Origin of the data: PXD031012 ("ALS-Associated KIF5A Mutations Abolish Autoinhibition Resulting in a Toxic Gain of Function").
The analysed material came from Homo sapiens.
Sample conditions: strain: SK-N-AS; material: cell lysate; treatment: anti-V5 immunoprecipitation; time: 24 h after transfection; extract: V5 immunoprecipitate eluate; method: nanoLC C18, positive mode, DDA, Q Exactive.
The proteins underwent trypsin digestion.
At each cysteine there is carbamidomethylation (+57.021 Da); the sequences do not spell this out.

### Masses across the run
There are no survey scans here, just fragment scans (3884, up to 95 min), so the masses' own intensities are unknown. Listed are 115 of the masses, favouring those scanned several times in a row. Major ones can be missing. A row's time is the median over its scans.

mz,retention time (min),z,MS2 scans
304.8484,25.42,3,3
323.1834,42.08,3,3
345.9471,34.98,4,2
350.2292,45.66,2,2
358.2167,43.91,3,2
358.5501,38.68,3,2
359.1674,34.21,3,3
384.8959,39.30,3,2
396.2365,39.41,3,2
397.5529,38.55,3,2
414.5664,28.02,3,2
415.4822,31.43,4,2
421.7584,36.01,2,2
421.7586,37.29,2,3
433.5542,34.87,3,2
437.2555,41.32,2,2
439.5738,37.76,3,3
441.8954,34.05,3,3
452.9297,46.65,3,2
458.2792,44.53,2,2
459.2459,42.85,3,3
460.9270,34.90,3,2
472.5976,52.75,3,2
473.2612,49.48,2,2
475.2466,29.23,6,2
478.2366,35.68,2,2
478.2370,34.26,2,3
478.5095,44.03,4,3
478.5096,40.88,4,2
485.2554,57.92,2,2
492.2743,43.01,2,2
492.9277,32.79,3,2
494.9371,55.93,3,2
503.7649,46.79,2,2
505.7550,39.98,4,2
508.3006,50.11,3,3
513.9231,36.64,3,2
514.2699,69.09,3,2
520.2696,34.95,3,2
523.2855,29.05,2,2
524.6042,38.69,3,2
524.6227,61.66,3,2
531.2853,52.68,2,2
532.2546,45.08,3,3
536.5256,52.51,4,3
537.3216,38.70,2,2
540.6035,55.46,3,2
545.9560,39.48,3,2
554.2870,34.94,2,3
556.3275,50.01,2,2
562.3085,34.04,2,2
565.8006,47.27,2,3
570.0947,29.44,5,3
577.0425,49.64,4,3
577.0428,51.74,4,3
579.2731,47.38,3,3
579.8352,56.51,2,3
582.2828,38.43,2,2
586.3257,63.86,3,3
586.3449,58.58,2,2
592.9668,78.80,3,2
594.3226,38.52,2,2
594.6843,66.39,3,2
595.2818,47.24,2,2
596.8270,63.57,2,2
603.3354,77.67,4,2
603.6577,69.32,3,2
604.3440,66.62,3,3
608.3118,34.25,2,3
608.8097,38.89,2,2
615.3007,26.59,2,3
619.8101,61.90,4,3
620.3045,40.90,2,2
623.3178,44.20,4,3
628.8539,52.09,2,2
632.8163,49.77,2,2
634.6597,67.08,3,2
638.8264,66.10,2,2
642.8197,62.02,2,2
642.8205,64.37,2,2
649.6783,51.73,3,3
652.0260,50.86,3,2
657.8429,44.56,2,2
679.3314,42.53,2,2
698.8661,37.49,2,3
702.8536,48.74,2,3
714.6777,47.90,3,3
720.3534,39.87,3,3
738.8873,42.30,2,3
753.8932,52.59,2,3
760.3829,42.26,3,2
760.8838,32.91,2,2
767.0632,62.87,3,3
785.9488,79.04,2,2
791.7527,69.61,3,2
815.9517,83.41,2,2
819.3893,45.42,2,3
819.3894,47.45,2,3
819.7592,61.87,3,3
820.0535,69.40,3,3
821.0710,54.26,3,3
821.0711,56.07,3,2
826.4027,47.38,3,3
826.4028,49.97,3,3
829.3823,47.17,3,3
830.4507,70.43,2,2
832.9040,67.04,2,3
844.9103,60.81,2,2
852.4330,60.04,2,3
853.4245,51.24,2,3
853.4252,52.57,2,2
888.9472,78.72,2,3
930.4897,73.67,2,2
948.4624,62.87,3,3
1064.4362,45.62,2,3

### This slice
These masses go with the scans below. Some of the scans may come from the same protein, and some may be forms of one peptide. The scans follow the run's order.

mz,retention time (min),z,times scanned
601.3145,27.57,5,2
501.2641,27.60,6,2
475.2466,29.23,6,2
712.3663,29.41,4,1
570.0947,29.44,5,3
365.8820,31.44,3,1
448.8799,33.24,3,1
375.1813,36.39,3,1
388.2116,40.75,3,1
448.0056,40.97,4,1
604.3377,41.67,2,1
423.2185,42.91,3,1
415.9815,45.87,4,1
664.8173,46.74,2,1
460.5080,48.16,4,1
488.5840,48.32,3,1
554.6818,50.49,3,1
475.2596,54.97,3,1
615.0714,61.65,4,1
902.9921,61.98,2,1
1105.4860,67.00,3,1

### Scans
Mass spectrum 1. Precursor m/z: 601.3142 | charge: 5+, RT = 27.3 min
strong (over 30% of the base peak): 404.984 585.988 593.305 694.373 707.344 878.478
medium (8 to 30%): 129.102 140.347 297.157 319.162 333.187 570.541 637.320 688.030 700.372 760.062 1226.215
Best match: RGHSAQIAKPVRPGHYPASSPTNPYGTR (60%)
From: Kinesin heavy chain isoform 5A (KIF5A, Q12840), if the peptide is right
Fragment matches:
593.305,y5
585.988,b16^3+
878.478,b16^2+
707.344,y6
297.157,y5^2+
319.162,b6^2+
637.320,b6
333.187,y3

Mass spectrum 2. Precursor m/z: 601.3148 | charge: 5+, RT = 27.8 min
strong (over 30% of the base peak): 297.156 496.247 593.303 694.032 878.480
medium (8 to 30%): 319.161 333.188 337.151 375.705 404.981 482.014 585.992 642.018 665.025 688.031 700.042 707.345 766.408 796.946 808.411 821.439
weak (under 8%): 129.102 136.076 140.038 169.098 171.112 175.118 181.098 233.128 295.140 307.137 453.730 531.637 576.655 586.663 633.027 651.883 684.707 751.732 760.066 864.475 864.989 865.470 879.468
Best match: RGHSAQIAKPVRPGHYPASSPTNPYGTR (90%)
From: Kinesin heavy chain isoform 5A (KIF5A, Q12840)
Fragment matches:
593.303,y5
297.156,y5^2+
878.480,b16^2+
496.247,y4
585.992,b16^3+
333.188,y3
707.345,y6
642.018,b18^3+
319.161,b6^2+
700.042,b20^3+
796.946,b15^2+
821.439,b8
375.705,b7^2+
531.637,b15^3+
751.732,y21^3+
136.076,imm. Y
169.098,internal-PA
175.118,y1

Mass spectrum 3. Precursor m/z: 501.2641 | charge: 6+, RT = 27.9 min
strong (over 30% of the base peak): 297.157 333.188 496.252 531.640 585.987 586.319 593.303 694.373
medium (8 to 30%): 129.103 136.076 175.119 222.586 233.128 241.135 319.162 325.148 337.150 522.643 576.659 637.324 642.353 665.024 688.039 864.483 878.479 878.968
The same neutral mass as scan 2, in a different charge state and at about the same time. Shared peaks include that scan's b15^3+, b16^2+, b16^3+, y1, y3, y4, y5 and y5^2+.
Best match: RGHSAQIAKPVRPGHYPASSPTNPYGTR (90%)
From: Kinesin heavy chain isoform 5A (KIF5A, Q12840)
Fragment matches:
593.303,y5
297.157,y5^2+
333.188,y3
496.252,y4
586.319,b16^3+ isotope
585.987,b16^3+
531.640,b15^3+
136.076,imm. Y
319.162,b6^2+
878.479,b16^2+
637.324,b6
175.119,y1

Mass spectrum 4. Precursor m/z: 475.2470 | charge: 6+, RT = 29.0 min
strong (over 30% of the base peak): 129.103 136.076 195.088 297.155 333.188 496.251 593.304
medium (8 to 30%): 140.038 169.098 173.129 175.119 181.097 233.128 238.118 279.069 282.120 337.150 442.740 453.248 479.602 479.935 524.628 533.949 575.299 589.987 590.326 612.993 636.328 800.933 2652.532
Relative to scan 2, the neutral mass is about 156.10 Da lighter. Recurring here: that scan's y1, y3, y4, y5 and y5^2+. Moved by the same mass, divided by the ion's charge: scan 2's b15^3+ to 479.602 (b14^3+ here), b18^3+ to 589.987 (b17^3+ here).
Best match: GHSAQIAKPVRPGHYPASSPTNPYGTR (90%)
From: Kinesin heavy chain isoform 5A (KIF5A, Q12840)
Fragment matches:
333.188,y3
297.155,y5^2+
593.304,y5
496.251,y4
195.088,b2
136.076,imm. Y
590.326,b17^3+ isotope
175.119,y1
479.935,b14^3+ isotope
575.299,y5-H2O
589.987,b17^3+
479.602,b14^3+
282.120,b3
169.098,internal-PA

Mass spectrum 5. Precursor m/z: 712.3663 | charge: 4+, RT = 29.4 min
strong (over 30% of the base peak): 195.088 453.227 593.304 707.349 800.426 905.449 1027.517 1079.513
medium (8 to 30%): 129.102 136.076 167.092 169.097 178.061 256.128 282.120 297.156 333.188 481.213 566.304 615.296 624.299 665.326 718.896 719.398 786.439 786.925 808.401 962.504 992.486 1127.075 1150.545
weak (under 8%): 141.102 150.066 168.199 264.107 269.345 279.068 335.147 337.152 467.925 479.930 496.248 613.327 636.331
Same neutral mass as scan 4, at another charge and at about the same time. Shared peaks include scan 4's b2, b3, y3, y4, y5 and y5^2+.
Best match: GHSAQIAKPVRPGHYPASSPTNPYGTR (99%)
From: Kinesin heavy chain isoform 5A (KIF5A, Q12840)
Fragment matches:
593.304,y5
195.088,b2
905.449,y8
1079.513,y10
707.349,y6
800.426,b15^2+
453.227,y8^2+
1027.517,y19^2+
808.401,y7
719.398,b14^2+ isotope
718.896,b14^2+
167.092,a2
992.486,y9
282.120,b3
624.299,y12^2+
1150.545,y11
169.097,internal-PA
566.304,b16^3+
333.188,y3
962.504,b19-H2O^2+
1127.075,y21^2+
256.128,internal-PAS
481.213,b5
297.156,y5^2+
665.326,b7
615.296,y12-H2O^2+
136.076,imm. Y
264.107,b3-H2O
335.147,b4-H2O
496.248,y4
141.102,internal-PA-CO

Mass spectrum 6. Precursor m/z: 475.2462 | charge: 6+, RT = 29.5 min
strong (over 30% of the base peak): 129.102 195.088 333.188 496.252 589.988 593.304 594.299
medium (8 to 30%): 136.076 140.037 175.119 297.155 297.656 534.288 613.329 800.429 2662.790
Same neutral mass as scan 5, in a different charge state and at about the same time. The peaks in common include that scan's b2, b15^2+, y3, y4, y5 and y5^2+.
Best match: GHSAQIAKPVRPGHYPASSPTNPYGTR (90%)
From: Kinesin heavy chain isoform 5A (KIF5A, Q12840)
Fragment matches:
333.188,y3
593.304,y5
496.252,y4
195.088,b2
589.988,b17^3+
594.299,b6
136.076,imm. Y
297.656,b6^2+
297.155,y5^2+
800.429,b15^2+
175.119,y1

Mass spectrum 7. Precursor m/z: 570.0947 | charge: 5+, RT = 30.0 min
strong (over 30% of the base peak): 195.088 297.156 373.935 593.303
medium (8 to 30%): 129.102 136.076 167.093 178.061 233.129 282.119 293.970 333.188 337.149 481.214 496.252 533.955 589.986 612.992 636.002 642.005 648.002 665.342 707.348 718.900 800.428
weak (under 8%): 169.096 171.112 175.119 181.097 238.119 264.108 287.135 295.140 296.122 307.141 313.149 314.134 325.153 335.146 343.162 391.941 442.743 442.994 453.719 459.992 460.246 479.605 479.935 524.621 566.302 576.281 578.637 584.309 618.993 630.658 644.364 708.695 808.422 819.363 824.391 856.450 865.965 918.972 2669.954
Same neutral mass as scan 5, in a different charge state. Recurring here: that scan's b14^2+, b15^2+, b16^3+, y3, y4, y5, y5^2+ and y6.
Best match: GHSAQIAKPVRPGHYPASSPTNPYGTR (99%)
From: Kinesin heavy chain isoform 5A (KIF5A, Q12840)
Fragment matches:
593.303,y5
297.156,y5^2+
195.088,b2
800.428,b15^2+
496.252,y4
333.188,y3
533.955,b15^3+
589.986,b17^3+
707.348,y6
167.093,a2
136.076,imm. Y
665.342,b7
282.119,b3
481.214,b5
648.002,b19^3+
718.900,b14^2+
264.108,b3-H2O
576.281,b6-H2O
169.096,internal-PA
566.302,b16^3+
175.119,y1
295.140,internal-PTN-H2O
313.149,internal-PTN
343.162,internal-PASS
287.135,internal-SAQ
918.972,b18-H2O^2+
644.364,internal-PVRPGH
479.935,b14^3+ isotope
479.605,b14^3+
335.146,b4-H2O
618.993,b18^3+

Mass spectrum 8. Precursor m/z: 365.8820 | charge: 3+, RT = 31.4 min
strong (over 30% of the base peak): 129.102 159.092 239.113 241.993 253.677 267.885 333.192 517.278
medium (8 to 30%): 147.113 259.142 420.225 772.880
Best match: VKTHLPSWK (99%)
From: Zinc finger protein 22 (ZNF22, P17026)
Fragment matches:
517.278,y4
239.113,internal-TH
333.192,y2
159.092,imm. W
129.102,y1-H2O
420.225,y3
259.142,y4^2+
147.113,y1

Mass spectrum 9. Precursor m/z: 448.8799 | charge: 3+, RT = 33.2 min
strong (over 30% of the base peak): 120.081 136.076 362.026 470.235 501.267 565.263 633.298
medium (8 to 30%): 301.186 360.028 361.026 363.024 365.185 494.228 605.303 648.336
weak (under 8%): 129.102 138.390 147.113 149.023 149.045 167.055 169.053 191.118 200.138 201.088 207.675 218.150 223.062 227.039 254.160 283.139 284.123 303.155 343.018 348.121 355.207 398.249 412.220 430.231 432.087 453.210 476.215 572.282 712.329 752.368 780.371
Best match: RPTDYFAEM[+15.9949]AK (99%)
From: Probable rRNA-processing protein EBP2 (EBNA1BP2, Q99848)
Fragment matches:
470.235,b4
120.081,imm. F
633.298,b5
565.263,y5
136.076,imm. Y
501.267,y5-CH4SO
494.228,y4
648.336,y6-CH4SO
301.186,y3-CH4SO
365.185,y3
605.303,a5
712.329,y6
218.150,y2
752.368,a6
129.102,y1-H2O
430.231,y4-CH4SO
348.121,internal-AEM[+15.9949]
780.371,b6
147.113,y1
355.207,b3
476.215,y4-H2O
283.139,y5^2+
453.210,b4-NH3
201.088,internal-AE
254.160,b2
200.138,y2-H2O

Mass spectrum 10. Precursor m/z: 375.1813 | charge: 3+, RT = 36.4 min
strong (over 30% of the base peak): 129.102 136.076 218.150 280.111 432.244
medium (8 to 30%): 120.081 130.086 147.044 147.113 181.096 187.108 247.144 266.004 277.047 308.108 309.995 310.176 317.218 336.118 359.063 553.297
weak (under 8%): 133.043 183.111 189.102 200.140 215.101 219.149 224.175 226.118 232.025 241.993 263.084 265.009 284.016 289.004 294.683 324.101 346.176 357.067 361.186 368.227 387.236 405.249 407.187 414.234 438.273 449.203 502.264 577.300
Best match: KKEDDMETK (45%); else YCFVDKYK selected as M+1 (30%)
The fragments do not clearly separate these candidates.
From: Protein phosphatase methylesterase 1 (PPME1, Q9Y570), if the peptide is right
Fragment matches (first sequence):
129.102,b2^2+
147.113,y1
130.086,y1-NH3
189.102,y3^2+
368.227,b3-H2O

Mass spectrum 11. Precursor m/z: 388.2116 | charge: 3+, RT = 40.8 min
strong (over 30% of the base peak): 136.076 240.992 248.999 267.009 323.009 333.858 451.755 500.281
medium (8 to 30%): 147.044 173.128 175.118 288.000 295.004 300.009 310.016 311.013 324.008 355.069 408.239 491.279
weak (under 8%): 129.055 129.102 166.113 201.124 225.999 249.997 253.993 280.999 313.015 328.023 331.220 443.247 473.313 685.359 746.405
Best match: YPSLELERR (99%)
From: Heterochromatin protein 1-binding protein 3 (HP1BP3, Q5SSJ5)
Fragment matches:
451.755,y7^2+
500.281,y8^2+
136.076,imm. Y
333.858,y8^3+
175.118,y1
408.239,y6^2+
491.279,y8-H2O^2+
331.220,y2
685.359,b6-H2O
443.247,y7-NH3^2+
166.113,y2^2+

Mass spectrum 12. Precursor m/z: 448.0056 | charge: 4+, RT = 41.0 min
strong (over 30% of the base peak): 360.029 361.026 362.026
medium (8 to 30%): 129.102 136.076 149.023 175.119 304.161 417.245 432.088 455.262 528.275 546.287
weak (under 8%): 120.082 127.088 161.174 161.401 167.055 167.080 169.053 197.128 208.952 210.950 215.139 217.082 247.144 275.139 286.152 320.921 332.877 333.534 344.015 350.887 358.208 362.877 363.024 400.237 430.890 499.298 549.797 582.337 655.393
Best match: KYIIHKYPSLELER (90%)
From: Heterochromatin protein 1-binding protein 3 (HP1BP3, Q5SSJ5)
Fragment matches:
417.245,y3
546.287,y4
175.119,y1
304.161,y2
136.076,imm. Y
528.275,y4-H2O
275.139,b2-NH3
286.152,y2-H2O
655.393,b5

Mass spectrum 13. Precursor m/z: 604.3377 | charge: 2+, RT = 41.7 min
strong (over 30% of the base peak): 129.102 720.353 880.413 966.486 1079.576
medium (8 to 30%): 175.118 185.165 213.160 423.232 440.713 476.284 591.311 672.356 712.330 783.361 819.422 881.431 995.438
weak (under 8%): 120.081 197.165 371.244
Best match: KLFVQ[+0.9840]DVTTR (99%)
From: Kinesin heavy chain isoform 5A (KIF5A, Q12840)
Fragment matches:
966.486,y8
1079.576,y9
720.353,y6
819.422,y7
476.284,y4
591.311,y5
175.118,y1
371.244,b3-H2O
120.081,imm. F

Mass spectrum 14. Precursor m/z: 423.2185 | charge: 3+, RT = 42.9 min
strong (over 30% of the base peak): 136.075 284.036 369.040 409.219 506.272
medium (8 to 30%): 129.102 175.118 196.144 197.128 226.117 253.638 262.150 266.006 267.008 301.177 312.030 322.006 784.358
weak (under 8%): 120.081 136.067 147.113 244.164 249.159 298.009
Best match: QLNKYDPFSR (99%)
From: CCAAT/enhancer-binding protein zeta (CEBPZ, Q03701)
Fragment matches:
506.272,y4
136.075,imm. Y
409.219,y3
262.150,y2
175.118,y1
253.638,y4^2+
784.358,y6
120.081,imm. F

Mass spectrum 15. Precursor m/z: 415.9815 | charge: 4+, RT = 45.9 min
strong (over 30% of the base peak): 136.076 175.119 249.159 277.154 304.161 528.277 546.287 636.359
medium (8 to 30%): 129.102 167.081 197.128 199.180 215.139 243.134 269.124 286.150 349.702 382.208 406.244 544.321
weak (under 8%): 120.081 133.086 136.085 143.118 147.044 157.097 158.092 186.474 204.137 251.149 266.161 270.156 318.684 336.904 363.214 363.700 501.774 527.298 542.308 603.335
Relative to scan 12, this peptide measures about 128.10 Da lighter. Shared peaks include scan 12's y1, y2 and y4. Shifted by that mass: scan 12's b5 to 527.298 (b4 here).
Best match: YIIHKYPSLELER (99%)
From: Heterochromatin protein 1-binding protein 3 (HP1BP3, Q5SSJ5)
Fragment matches:
136.076,imm. Y
249.159,a2
175.119,y1
304.161,y2
546.287,y4
528.277,y4-H2O
277.154,b2
286.150,y2-H2O
215.139,internal-LE-CO
243.134,internal-LE
542.308,internal-IHKY
527.298,b4
501.774,b8^2+
266.161,internal-HK
251.149,internal-IH
158.092,y1-NH3

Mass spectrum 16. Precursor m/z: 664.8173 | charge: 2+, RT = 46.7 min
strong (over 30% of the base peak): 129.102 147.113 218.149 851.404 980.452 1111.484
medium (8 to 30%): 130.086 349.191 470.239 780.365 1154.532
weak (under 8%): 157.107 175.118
Compared with scan 9, the neutral mass is about 16.00 Da lighter. The peaks in common include scan 9's b4, b6, y1 and y2. Shifted by that mass: that scan's y3 to 349.191.
Best match: RPTDYFAEMAK (99%)
From: Probable rRNA-processing protein EBP2 (EBNA1BP2, Q99848)
Fragment matches:
980.452,b8
129.102,y1-H2O
218.149,y2
147.113,y1
851.404,b7
1111.484,b9
349.191,y3
780.365,b6
1154.532,y10-H2O
130.086,y1-NH3
470.239,b4

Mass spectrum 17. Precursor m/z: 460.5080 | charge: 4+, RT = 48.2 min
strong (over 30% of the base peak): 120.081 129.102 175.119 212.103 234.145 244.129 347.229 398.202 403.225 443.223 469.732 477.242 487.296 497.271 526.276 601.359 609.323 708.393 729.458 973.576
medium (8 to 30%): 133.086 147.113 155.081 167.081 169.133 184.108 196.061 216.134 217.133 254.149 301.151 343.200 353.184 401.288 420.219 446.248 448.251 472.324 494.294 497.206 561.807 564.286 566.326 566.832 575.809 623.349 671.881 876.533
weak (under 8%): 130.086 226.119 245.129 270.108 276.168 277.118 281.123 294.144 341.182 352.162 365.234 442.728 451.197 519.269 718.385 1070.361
Best match: KDPGVPNSAPFKEALLR (99%)
From: Guanine nucleotide-binding protein-like 3 (GNL3, Q9BVP2)
Fragment matches:
487.296,y8^2+
497.271,b5
601.359,y5
244.129,b2
398.202,b4
120.081,imm. F
175.119,y1
973.576,y8
729.458,y6
623.349,y11^2+
472.324,y4
876.533,y7
254.149,internal-PGV
566.832,y10^2+ isotope
566.326,y10^2+
401.288,y3
671.881,y12^2+
448.251,y12^3+
216.134,a2
270.108,internal-DPG
365.234,y6^2+
226.119,b2-H2O
341.182,b3

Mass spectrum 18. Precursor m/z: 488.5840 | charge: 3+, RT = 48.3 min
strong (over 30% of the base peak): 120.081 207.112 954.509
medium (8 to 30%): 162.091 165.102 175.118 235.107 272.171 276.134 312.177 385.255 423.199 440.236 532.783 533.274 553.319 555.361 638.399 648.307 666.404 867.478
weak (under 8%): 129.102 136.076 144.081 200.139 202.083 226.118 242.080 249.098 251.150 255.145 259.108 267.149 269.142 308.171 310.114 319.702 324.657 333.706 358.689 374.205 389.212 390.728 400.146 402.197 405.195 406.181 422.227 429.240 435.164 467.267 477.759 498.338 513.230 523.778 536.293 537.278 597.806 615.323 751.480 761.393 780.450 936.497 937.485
Best match: SFFQSSNLIQHR (99%)
From: Zinc finger protein 22 (ZNF22, P17026)
Fragment matches:
207.112,a2
120.081,imm. F
954.509,y8
440.236,y3
553.319,y4
175.118,y1
423.199,internal-FFQ
235.107,b2
276.134,internal-FQ
532.783,y9-H2O^2+
312.177,y2
666.404,y5
533.274,y9-NH3^2+
867.478,y7
477.759,y8^2+
615.323,y10^2+
780.450,y6
937.485,y8-NH3
402.197,internal-SSNL
422.227,y3-H2O
202.083,internal-SN
936.497,y8-H2O
536.293,y4-NH3
390.728,y6^2+
333.706,y5^2+

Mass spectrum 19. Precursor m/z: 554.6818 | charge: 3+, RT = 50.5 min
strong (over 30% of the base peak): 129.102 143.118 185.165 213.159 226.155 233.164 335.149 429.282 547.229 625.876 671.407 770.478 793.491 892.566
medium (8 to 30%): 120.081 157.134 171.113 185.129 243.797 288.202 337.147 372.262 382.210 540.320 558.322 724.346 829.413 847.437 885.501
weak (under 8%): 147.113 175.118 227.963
Best match: GLLKPGLNVVLEGPKK (99%)
From: Probable rRNA-processing protein EBP2 (EBNA1BP2, Q99848)
Fragment matches:
671.407,y6
129.102,y1-H2O
185.165,internal-VL-CO
770.478,y7
143.118,a2
625.876,y12^2+
793.491,b8
429.282,y4
226.155,internal-KP
892.566,b9
213.159,internal-VL
382.210,internal-PGLN
558.322,y5
540.320,y5-H2O
372.262,y3
171.113,b2
147.113,y1

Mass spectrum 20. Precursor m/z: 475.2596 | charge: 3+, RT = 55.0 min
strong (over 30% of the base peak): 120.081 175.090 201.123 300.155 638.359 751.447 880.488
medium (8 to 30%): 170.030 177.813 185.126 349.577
Best match: LALDMEIATYRK (90%)
From: Keratin, type II cytoskeletal 74 (KRT74, Q7RTS7) (or a close relative), a common contaminant
Fragment matches:
638.359,y5
880.488,y7
751.447,y6
300.155,internal-ALD
185.126,b2

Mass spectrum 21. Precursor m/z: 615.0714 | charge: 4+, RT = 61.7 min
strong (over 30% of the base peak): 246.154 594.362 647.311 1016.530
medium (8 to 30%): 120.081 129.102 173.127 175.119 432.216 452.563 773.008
Best match: SPASIEVVKPM[+15.9949]EAASAILSQADAR (60%)
From: Guanine nucleotide-binding protein-like 3 (GNL3, Q9BVP2), if the peptide is right
Fragment matches:
647.311,y6
246.154,y2
432.216,y4
175.119,y1

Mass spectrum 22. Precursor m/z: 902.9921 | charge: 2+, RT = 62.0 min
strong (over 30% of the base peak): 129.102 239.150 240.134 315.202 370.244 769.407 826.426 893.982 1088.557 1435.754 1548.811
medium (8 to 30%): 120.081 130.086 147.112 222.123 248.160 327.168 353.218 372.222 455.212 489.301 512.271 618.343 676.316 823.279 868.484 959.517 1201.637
Best match: QKISFLENNLEQLTK (99%)
From: Kinesin heavy chain isoform 5A (KIF5A, Q12840) (or a close relative)
Fragment matches:
239.150,b2-H2O
240.134,b2-NH3
129.102,y1-H2O
1088.557,y9
370.244,b3
893.982,parent-H2O^2+
1548.811,y13
1201.637,y10
353.218,b3-NH3
248.160,y2
618.343,y5
959.517,y8
489.301,y4
120.081,imm. F
130.086,y1-NH3
147.112,y1

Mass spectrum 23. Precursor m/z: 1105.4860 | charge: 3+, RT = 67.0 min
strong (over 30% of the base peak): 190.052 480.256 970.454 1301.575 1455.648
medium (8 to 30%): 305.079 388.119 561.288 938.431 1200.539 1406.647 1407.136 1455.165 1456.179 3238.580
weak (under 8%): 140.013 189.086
Best match: [+42.0106]-M[+15.9949]DTPPLSDSESESDESLVTDRELQDAFSR (90%)
From: Probable rRNA-processing protein EBP2 (EBNA1BP2, Q99848)
Fragment matches:
190.052,b1
480.256,y4
1301.575,y23^2+
1455.165,y26^2+
561.288,y9^2+
305.079,b2
388.119,b3-H2O
1200.539,y21^2+
1406.647,y25^2+

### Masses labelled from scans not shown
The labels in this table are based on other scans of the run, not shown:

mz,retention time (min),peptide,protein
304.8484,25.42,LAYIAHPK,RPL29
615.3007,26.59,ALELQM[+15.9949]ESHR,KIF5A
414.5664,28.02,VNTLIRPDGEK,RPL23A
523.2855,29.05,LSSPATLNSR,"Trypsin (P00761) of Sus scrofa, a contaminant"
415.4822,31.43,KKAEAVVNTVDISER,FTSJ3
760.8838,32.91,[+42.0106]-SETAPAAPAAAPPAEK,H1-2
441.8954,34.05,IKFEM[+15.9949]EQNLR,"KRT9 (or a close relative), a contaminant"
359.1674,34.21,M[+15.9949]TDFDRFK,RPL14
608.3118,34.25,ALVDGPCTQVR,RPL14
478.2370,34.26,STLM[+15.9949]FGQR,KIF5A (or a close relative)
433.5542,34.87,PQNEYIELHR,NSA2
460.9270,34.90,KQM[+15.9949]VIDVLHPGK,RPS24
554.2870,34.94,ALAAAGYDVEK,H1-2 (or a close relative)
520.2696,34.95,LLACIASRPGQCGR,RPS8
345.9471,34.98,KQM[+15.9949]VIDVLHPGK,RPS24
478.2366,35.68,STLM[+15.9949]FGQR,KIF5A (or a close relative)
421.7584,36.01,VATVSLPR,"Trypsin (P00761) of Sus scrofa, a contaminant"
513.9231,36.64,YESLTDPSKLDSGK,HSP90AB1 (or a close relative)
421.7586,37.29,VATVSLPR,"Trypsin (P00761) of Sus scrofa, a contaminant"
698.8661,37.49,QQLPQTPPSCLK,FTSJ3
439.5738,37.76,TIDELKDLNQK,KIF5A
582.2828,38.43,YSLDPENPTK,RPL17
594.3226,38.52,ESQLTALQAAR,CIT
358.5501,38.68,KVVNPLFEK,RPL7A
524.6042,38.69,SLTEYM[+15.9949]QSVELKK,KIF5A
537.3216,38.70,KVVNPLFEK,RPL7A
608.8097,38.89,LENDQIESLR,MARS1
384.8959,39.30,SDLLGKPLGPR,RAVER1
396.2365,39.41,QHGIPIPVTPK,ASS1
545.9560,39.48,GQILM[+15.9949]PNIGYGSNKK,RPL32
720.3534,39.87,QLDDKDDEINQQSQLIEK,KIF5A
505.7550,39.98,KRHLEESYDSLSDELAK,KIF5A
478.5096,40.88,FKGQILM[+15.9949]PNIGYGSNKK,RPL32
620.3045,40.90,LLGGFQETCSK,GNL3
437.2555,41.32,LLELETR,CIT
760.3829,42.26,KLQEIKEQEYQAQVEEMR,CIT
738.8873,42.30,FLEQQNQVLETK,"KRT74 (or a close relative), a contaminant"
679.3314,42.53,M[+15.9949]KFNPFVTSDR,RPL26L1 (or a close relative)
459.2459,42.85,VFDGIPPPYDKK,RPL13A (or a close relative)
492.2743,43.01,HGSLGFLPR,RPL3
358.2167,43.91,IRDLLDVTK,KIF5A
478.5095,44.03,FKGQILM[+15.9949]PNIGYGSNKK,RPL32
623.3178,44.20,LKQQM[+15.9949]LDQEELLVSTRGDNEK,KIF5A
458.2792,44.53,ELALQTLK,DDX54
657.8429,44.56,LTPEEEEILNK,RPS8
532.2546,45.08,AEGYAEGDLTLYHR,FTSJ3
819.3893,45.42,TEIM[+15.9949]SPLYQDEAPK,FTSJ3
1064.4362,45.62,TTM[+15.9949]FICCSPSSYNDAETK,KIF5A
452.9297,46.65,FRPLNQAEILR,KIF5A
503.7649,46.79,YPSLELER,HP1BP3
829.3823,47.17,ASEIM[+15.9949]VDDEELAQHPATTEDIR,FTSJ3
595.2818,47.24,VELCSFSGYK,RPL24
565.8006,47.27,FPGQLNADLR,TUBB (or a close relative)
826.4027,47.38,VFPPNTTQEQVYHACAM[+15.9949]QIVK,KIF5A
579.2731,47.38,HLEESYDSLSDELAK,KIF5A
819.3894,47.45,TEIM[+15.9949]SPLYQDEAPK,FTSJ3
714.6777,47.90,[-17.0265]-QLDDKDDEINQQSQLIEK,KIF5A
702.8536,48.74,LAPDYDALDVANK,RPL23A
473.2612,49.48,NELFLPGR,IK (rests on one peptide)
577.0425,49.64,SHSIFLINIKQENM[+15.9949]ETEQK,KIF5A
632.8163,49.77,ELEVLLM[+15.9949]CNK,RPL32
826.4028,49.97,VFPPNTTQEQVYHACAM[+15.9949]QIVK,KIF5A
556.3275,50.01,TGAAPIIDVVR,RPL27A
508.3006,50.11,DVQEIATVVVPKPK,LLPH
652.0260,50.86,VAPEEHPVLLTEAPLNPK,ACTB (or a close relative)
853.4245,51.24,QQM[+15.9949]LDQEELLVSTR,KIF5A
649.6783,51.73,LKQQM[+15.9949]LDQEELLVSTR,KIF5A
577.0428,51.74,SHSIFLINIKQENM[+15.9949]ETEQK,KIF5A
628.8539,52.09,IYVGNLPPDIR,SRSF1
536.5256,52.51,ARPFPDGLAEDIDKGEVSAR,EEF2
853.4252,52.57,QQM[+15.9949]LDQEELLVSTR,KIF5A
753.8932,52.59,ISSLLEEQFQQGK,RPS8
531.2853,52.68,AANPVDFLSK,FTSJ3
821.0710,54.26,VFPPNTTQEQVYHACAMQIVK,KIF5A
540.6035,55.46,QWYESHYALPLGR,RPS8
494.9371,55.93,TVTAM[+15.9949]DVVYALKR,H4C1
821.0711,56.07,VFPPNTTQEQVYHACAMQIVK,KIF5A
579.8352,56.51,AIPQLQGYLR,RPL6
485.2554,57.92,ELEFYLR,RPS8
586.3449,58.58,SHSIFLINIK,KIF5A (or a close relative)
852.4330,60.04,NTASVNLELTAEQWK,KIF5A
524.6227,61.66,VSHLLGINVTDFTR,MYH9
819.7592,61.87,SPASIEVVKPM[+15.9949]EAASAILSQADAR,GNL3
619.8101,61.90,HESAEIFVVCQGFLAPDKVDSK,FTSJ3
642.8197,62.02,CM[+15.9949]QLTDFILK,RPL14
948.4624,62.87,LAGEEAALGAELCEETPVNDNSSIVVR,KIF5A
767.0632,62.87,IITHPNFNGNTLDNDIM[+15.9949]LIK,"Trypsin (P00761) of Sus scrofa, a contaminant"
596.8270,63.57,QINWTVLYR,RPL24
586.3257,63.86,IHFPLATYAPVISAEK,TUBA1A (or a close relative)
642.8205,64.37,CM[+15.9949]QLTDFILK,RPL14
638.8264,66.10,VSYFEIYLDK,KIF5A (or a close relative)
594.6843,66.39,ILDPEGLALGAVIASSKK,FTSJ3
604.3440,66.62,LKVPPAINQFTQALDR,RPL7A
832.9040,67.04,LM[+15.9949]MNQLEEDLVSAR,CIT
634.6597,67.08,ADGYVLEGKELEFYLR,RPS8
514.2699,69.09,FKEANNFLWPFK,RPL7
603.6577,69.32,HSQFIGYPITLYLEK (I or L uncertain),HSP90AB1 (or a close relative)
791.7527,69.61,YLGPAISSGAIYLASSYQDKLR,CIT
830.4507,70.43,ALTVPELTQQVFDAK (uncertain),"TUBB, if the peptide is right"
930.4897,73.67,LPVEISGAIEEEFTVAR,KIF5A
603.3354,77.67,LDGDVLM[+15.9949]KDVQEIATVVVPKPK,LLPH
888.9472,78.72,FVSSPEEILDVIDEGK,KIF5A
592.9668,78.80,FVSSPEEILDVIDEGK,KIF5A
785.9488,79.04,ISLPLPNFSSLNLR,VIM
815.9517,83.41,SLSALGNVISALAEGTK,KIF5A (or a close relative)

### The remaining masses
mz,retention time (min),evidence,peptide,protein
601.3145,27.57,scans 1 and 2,RGHSAQIAKPVRPGHYPASSPTNPYGTR,KIF5A
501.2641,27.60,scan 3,RGHSAQIAKPVRPGHYPASSPTNPYGTR,KIF5A
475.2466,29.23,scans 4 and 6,GHSAQIAKPVRPGHYPASSPTNPYGTR,KIF5A
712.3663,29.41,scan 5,GHSAQIAKPVRPGHYPASSPTNPYGTR,KIF5A
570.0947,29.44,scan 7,GHSAQIAKPVRPGHYPASSPTNPYGTR,KIF5A
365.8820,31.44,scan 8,VKTHLPSWK,ZNF22
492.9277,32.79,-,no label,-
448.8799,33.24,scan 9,RPTDYFAEM[+15.9949]AK,EBNA1BP2
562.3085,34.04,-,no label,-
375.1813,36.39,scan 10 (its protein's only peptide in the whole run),KKEDDMETK (only a guess),"PPME1, if the peptide is right (rests on one peptide)"
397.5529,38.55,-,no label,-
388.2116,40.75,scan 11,YPSLELERR,HP1BP3
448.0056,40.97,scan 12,KYIIHKYPSLELER,HP1BP3
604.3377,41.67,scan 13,KLFVQ[+0.9840]DVTTR,KIF5A
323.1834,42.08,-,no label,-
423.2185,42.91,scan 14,QLNKYDPFSR,CEBPZ
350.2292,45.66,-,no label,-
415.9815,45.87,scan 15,YIIHKYPSLELER,HP1BP3
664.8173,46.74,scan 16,RPTDYFAEMAK,EBNA1BP2
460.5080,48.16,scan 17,KDPGVPNSAPFKEALLR,GNL3
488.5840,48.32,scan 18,SFFQSSNLIQHR,ZNF22
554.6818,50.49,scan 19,GLLKPGLNVVLEGPKK,EBNA1BP2
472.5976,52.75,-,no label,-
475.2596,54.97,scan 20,LALDMEIATYRK,"KRT74 (or a close relative), a contaminant"
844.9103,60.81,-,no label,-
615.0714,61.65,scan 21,SPASIEVVKPM[+15.9949]EAASAILSQADAR (uncertain),"GNL3, if the peptide is right"
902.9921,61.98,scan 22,QKISFLENNLEQLTK,KIF5A (or a close relative)
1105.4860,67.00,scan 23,[+42.0106]-M[+15.9949]DTPPLSDSESESDESLVTDRELQDAFSR,EBNA1BP2
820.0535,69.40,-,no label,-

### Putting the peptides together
- Scans 2, 3, 4, 5, 6, 7, 13 and 22: 4 peptides of Kinesin heavy chain isoform 5A (KIF5A, Q12840). These scans cover residues 799-808, 828-842 and 912-939 of its 1032 residues. 1 of the peptides could also come from a close relative. Scan 1 may belong here too.
- Scans 8 and 18: 2 peptides of Zinc finger protein 22 (ZNF22, P17026). These scans cover residues 91-102 and 204-212 of its 224 residues.
- Scans 9, 16, 19 and 23: 3 peptides of Probable rRNA-processing protein EBP2 (EBNA1BP2, Q99848). These scans cover residues 1-45 and 132-142 of its 306 residues.
- Scans 11, 12 and 15: 3 peptides of Heterochromatin protein 1-binding protein 3 (HP1BP3, Q5SSJ5). These scans cover residues 185-199 of its 553 residues.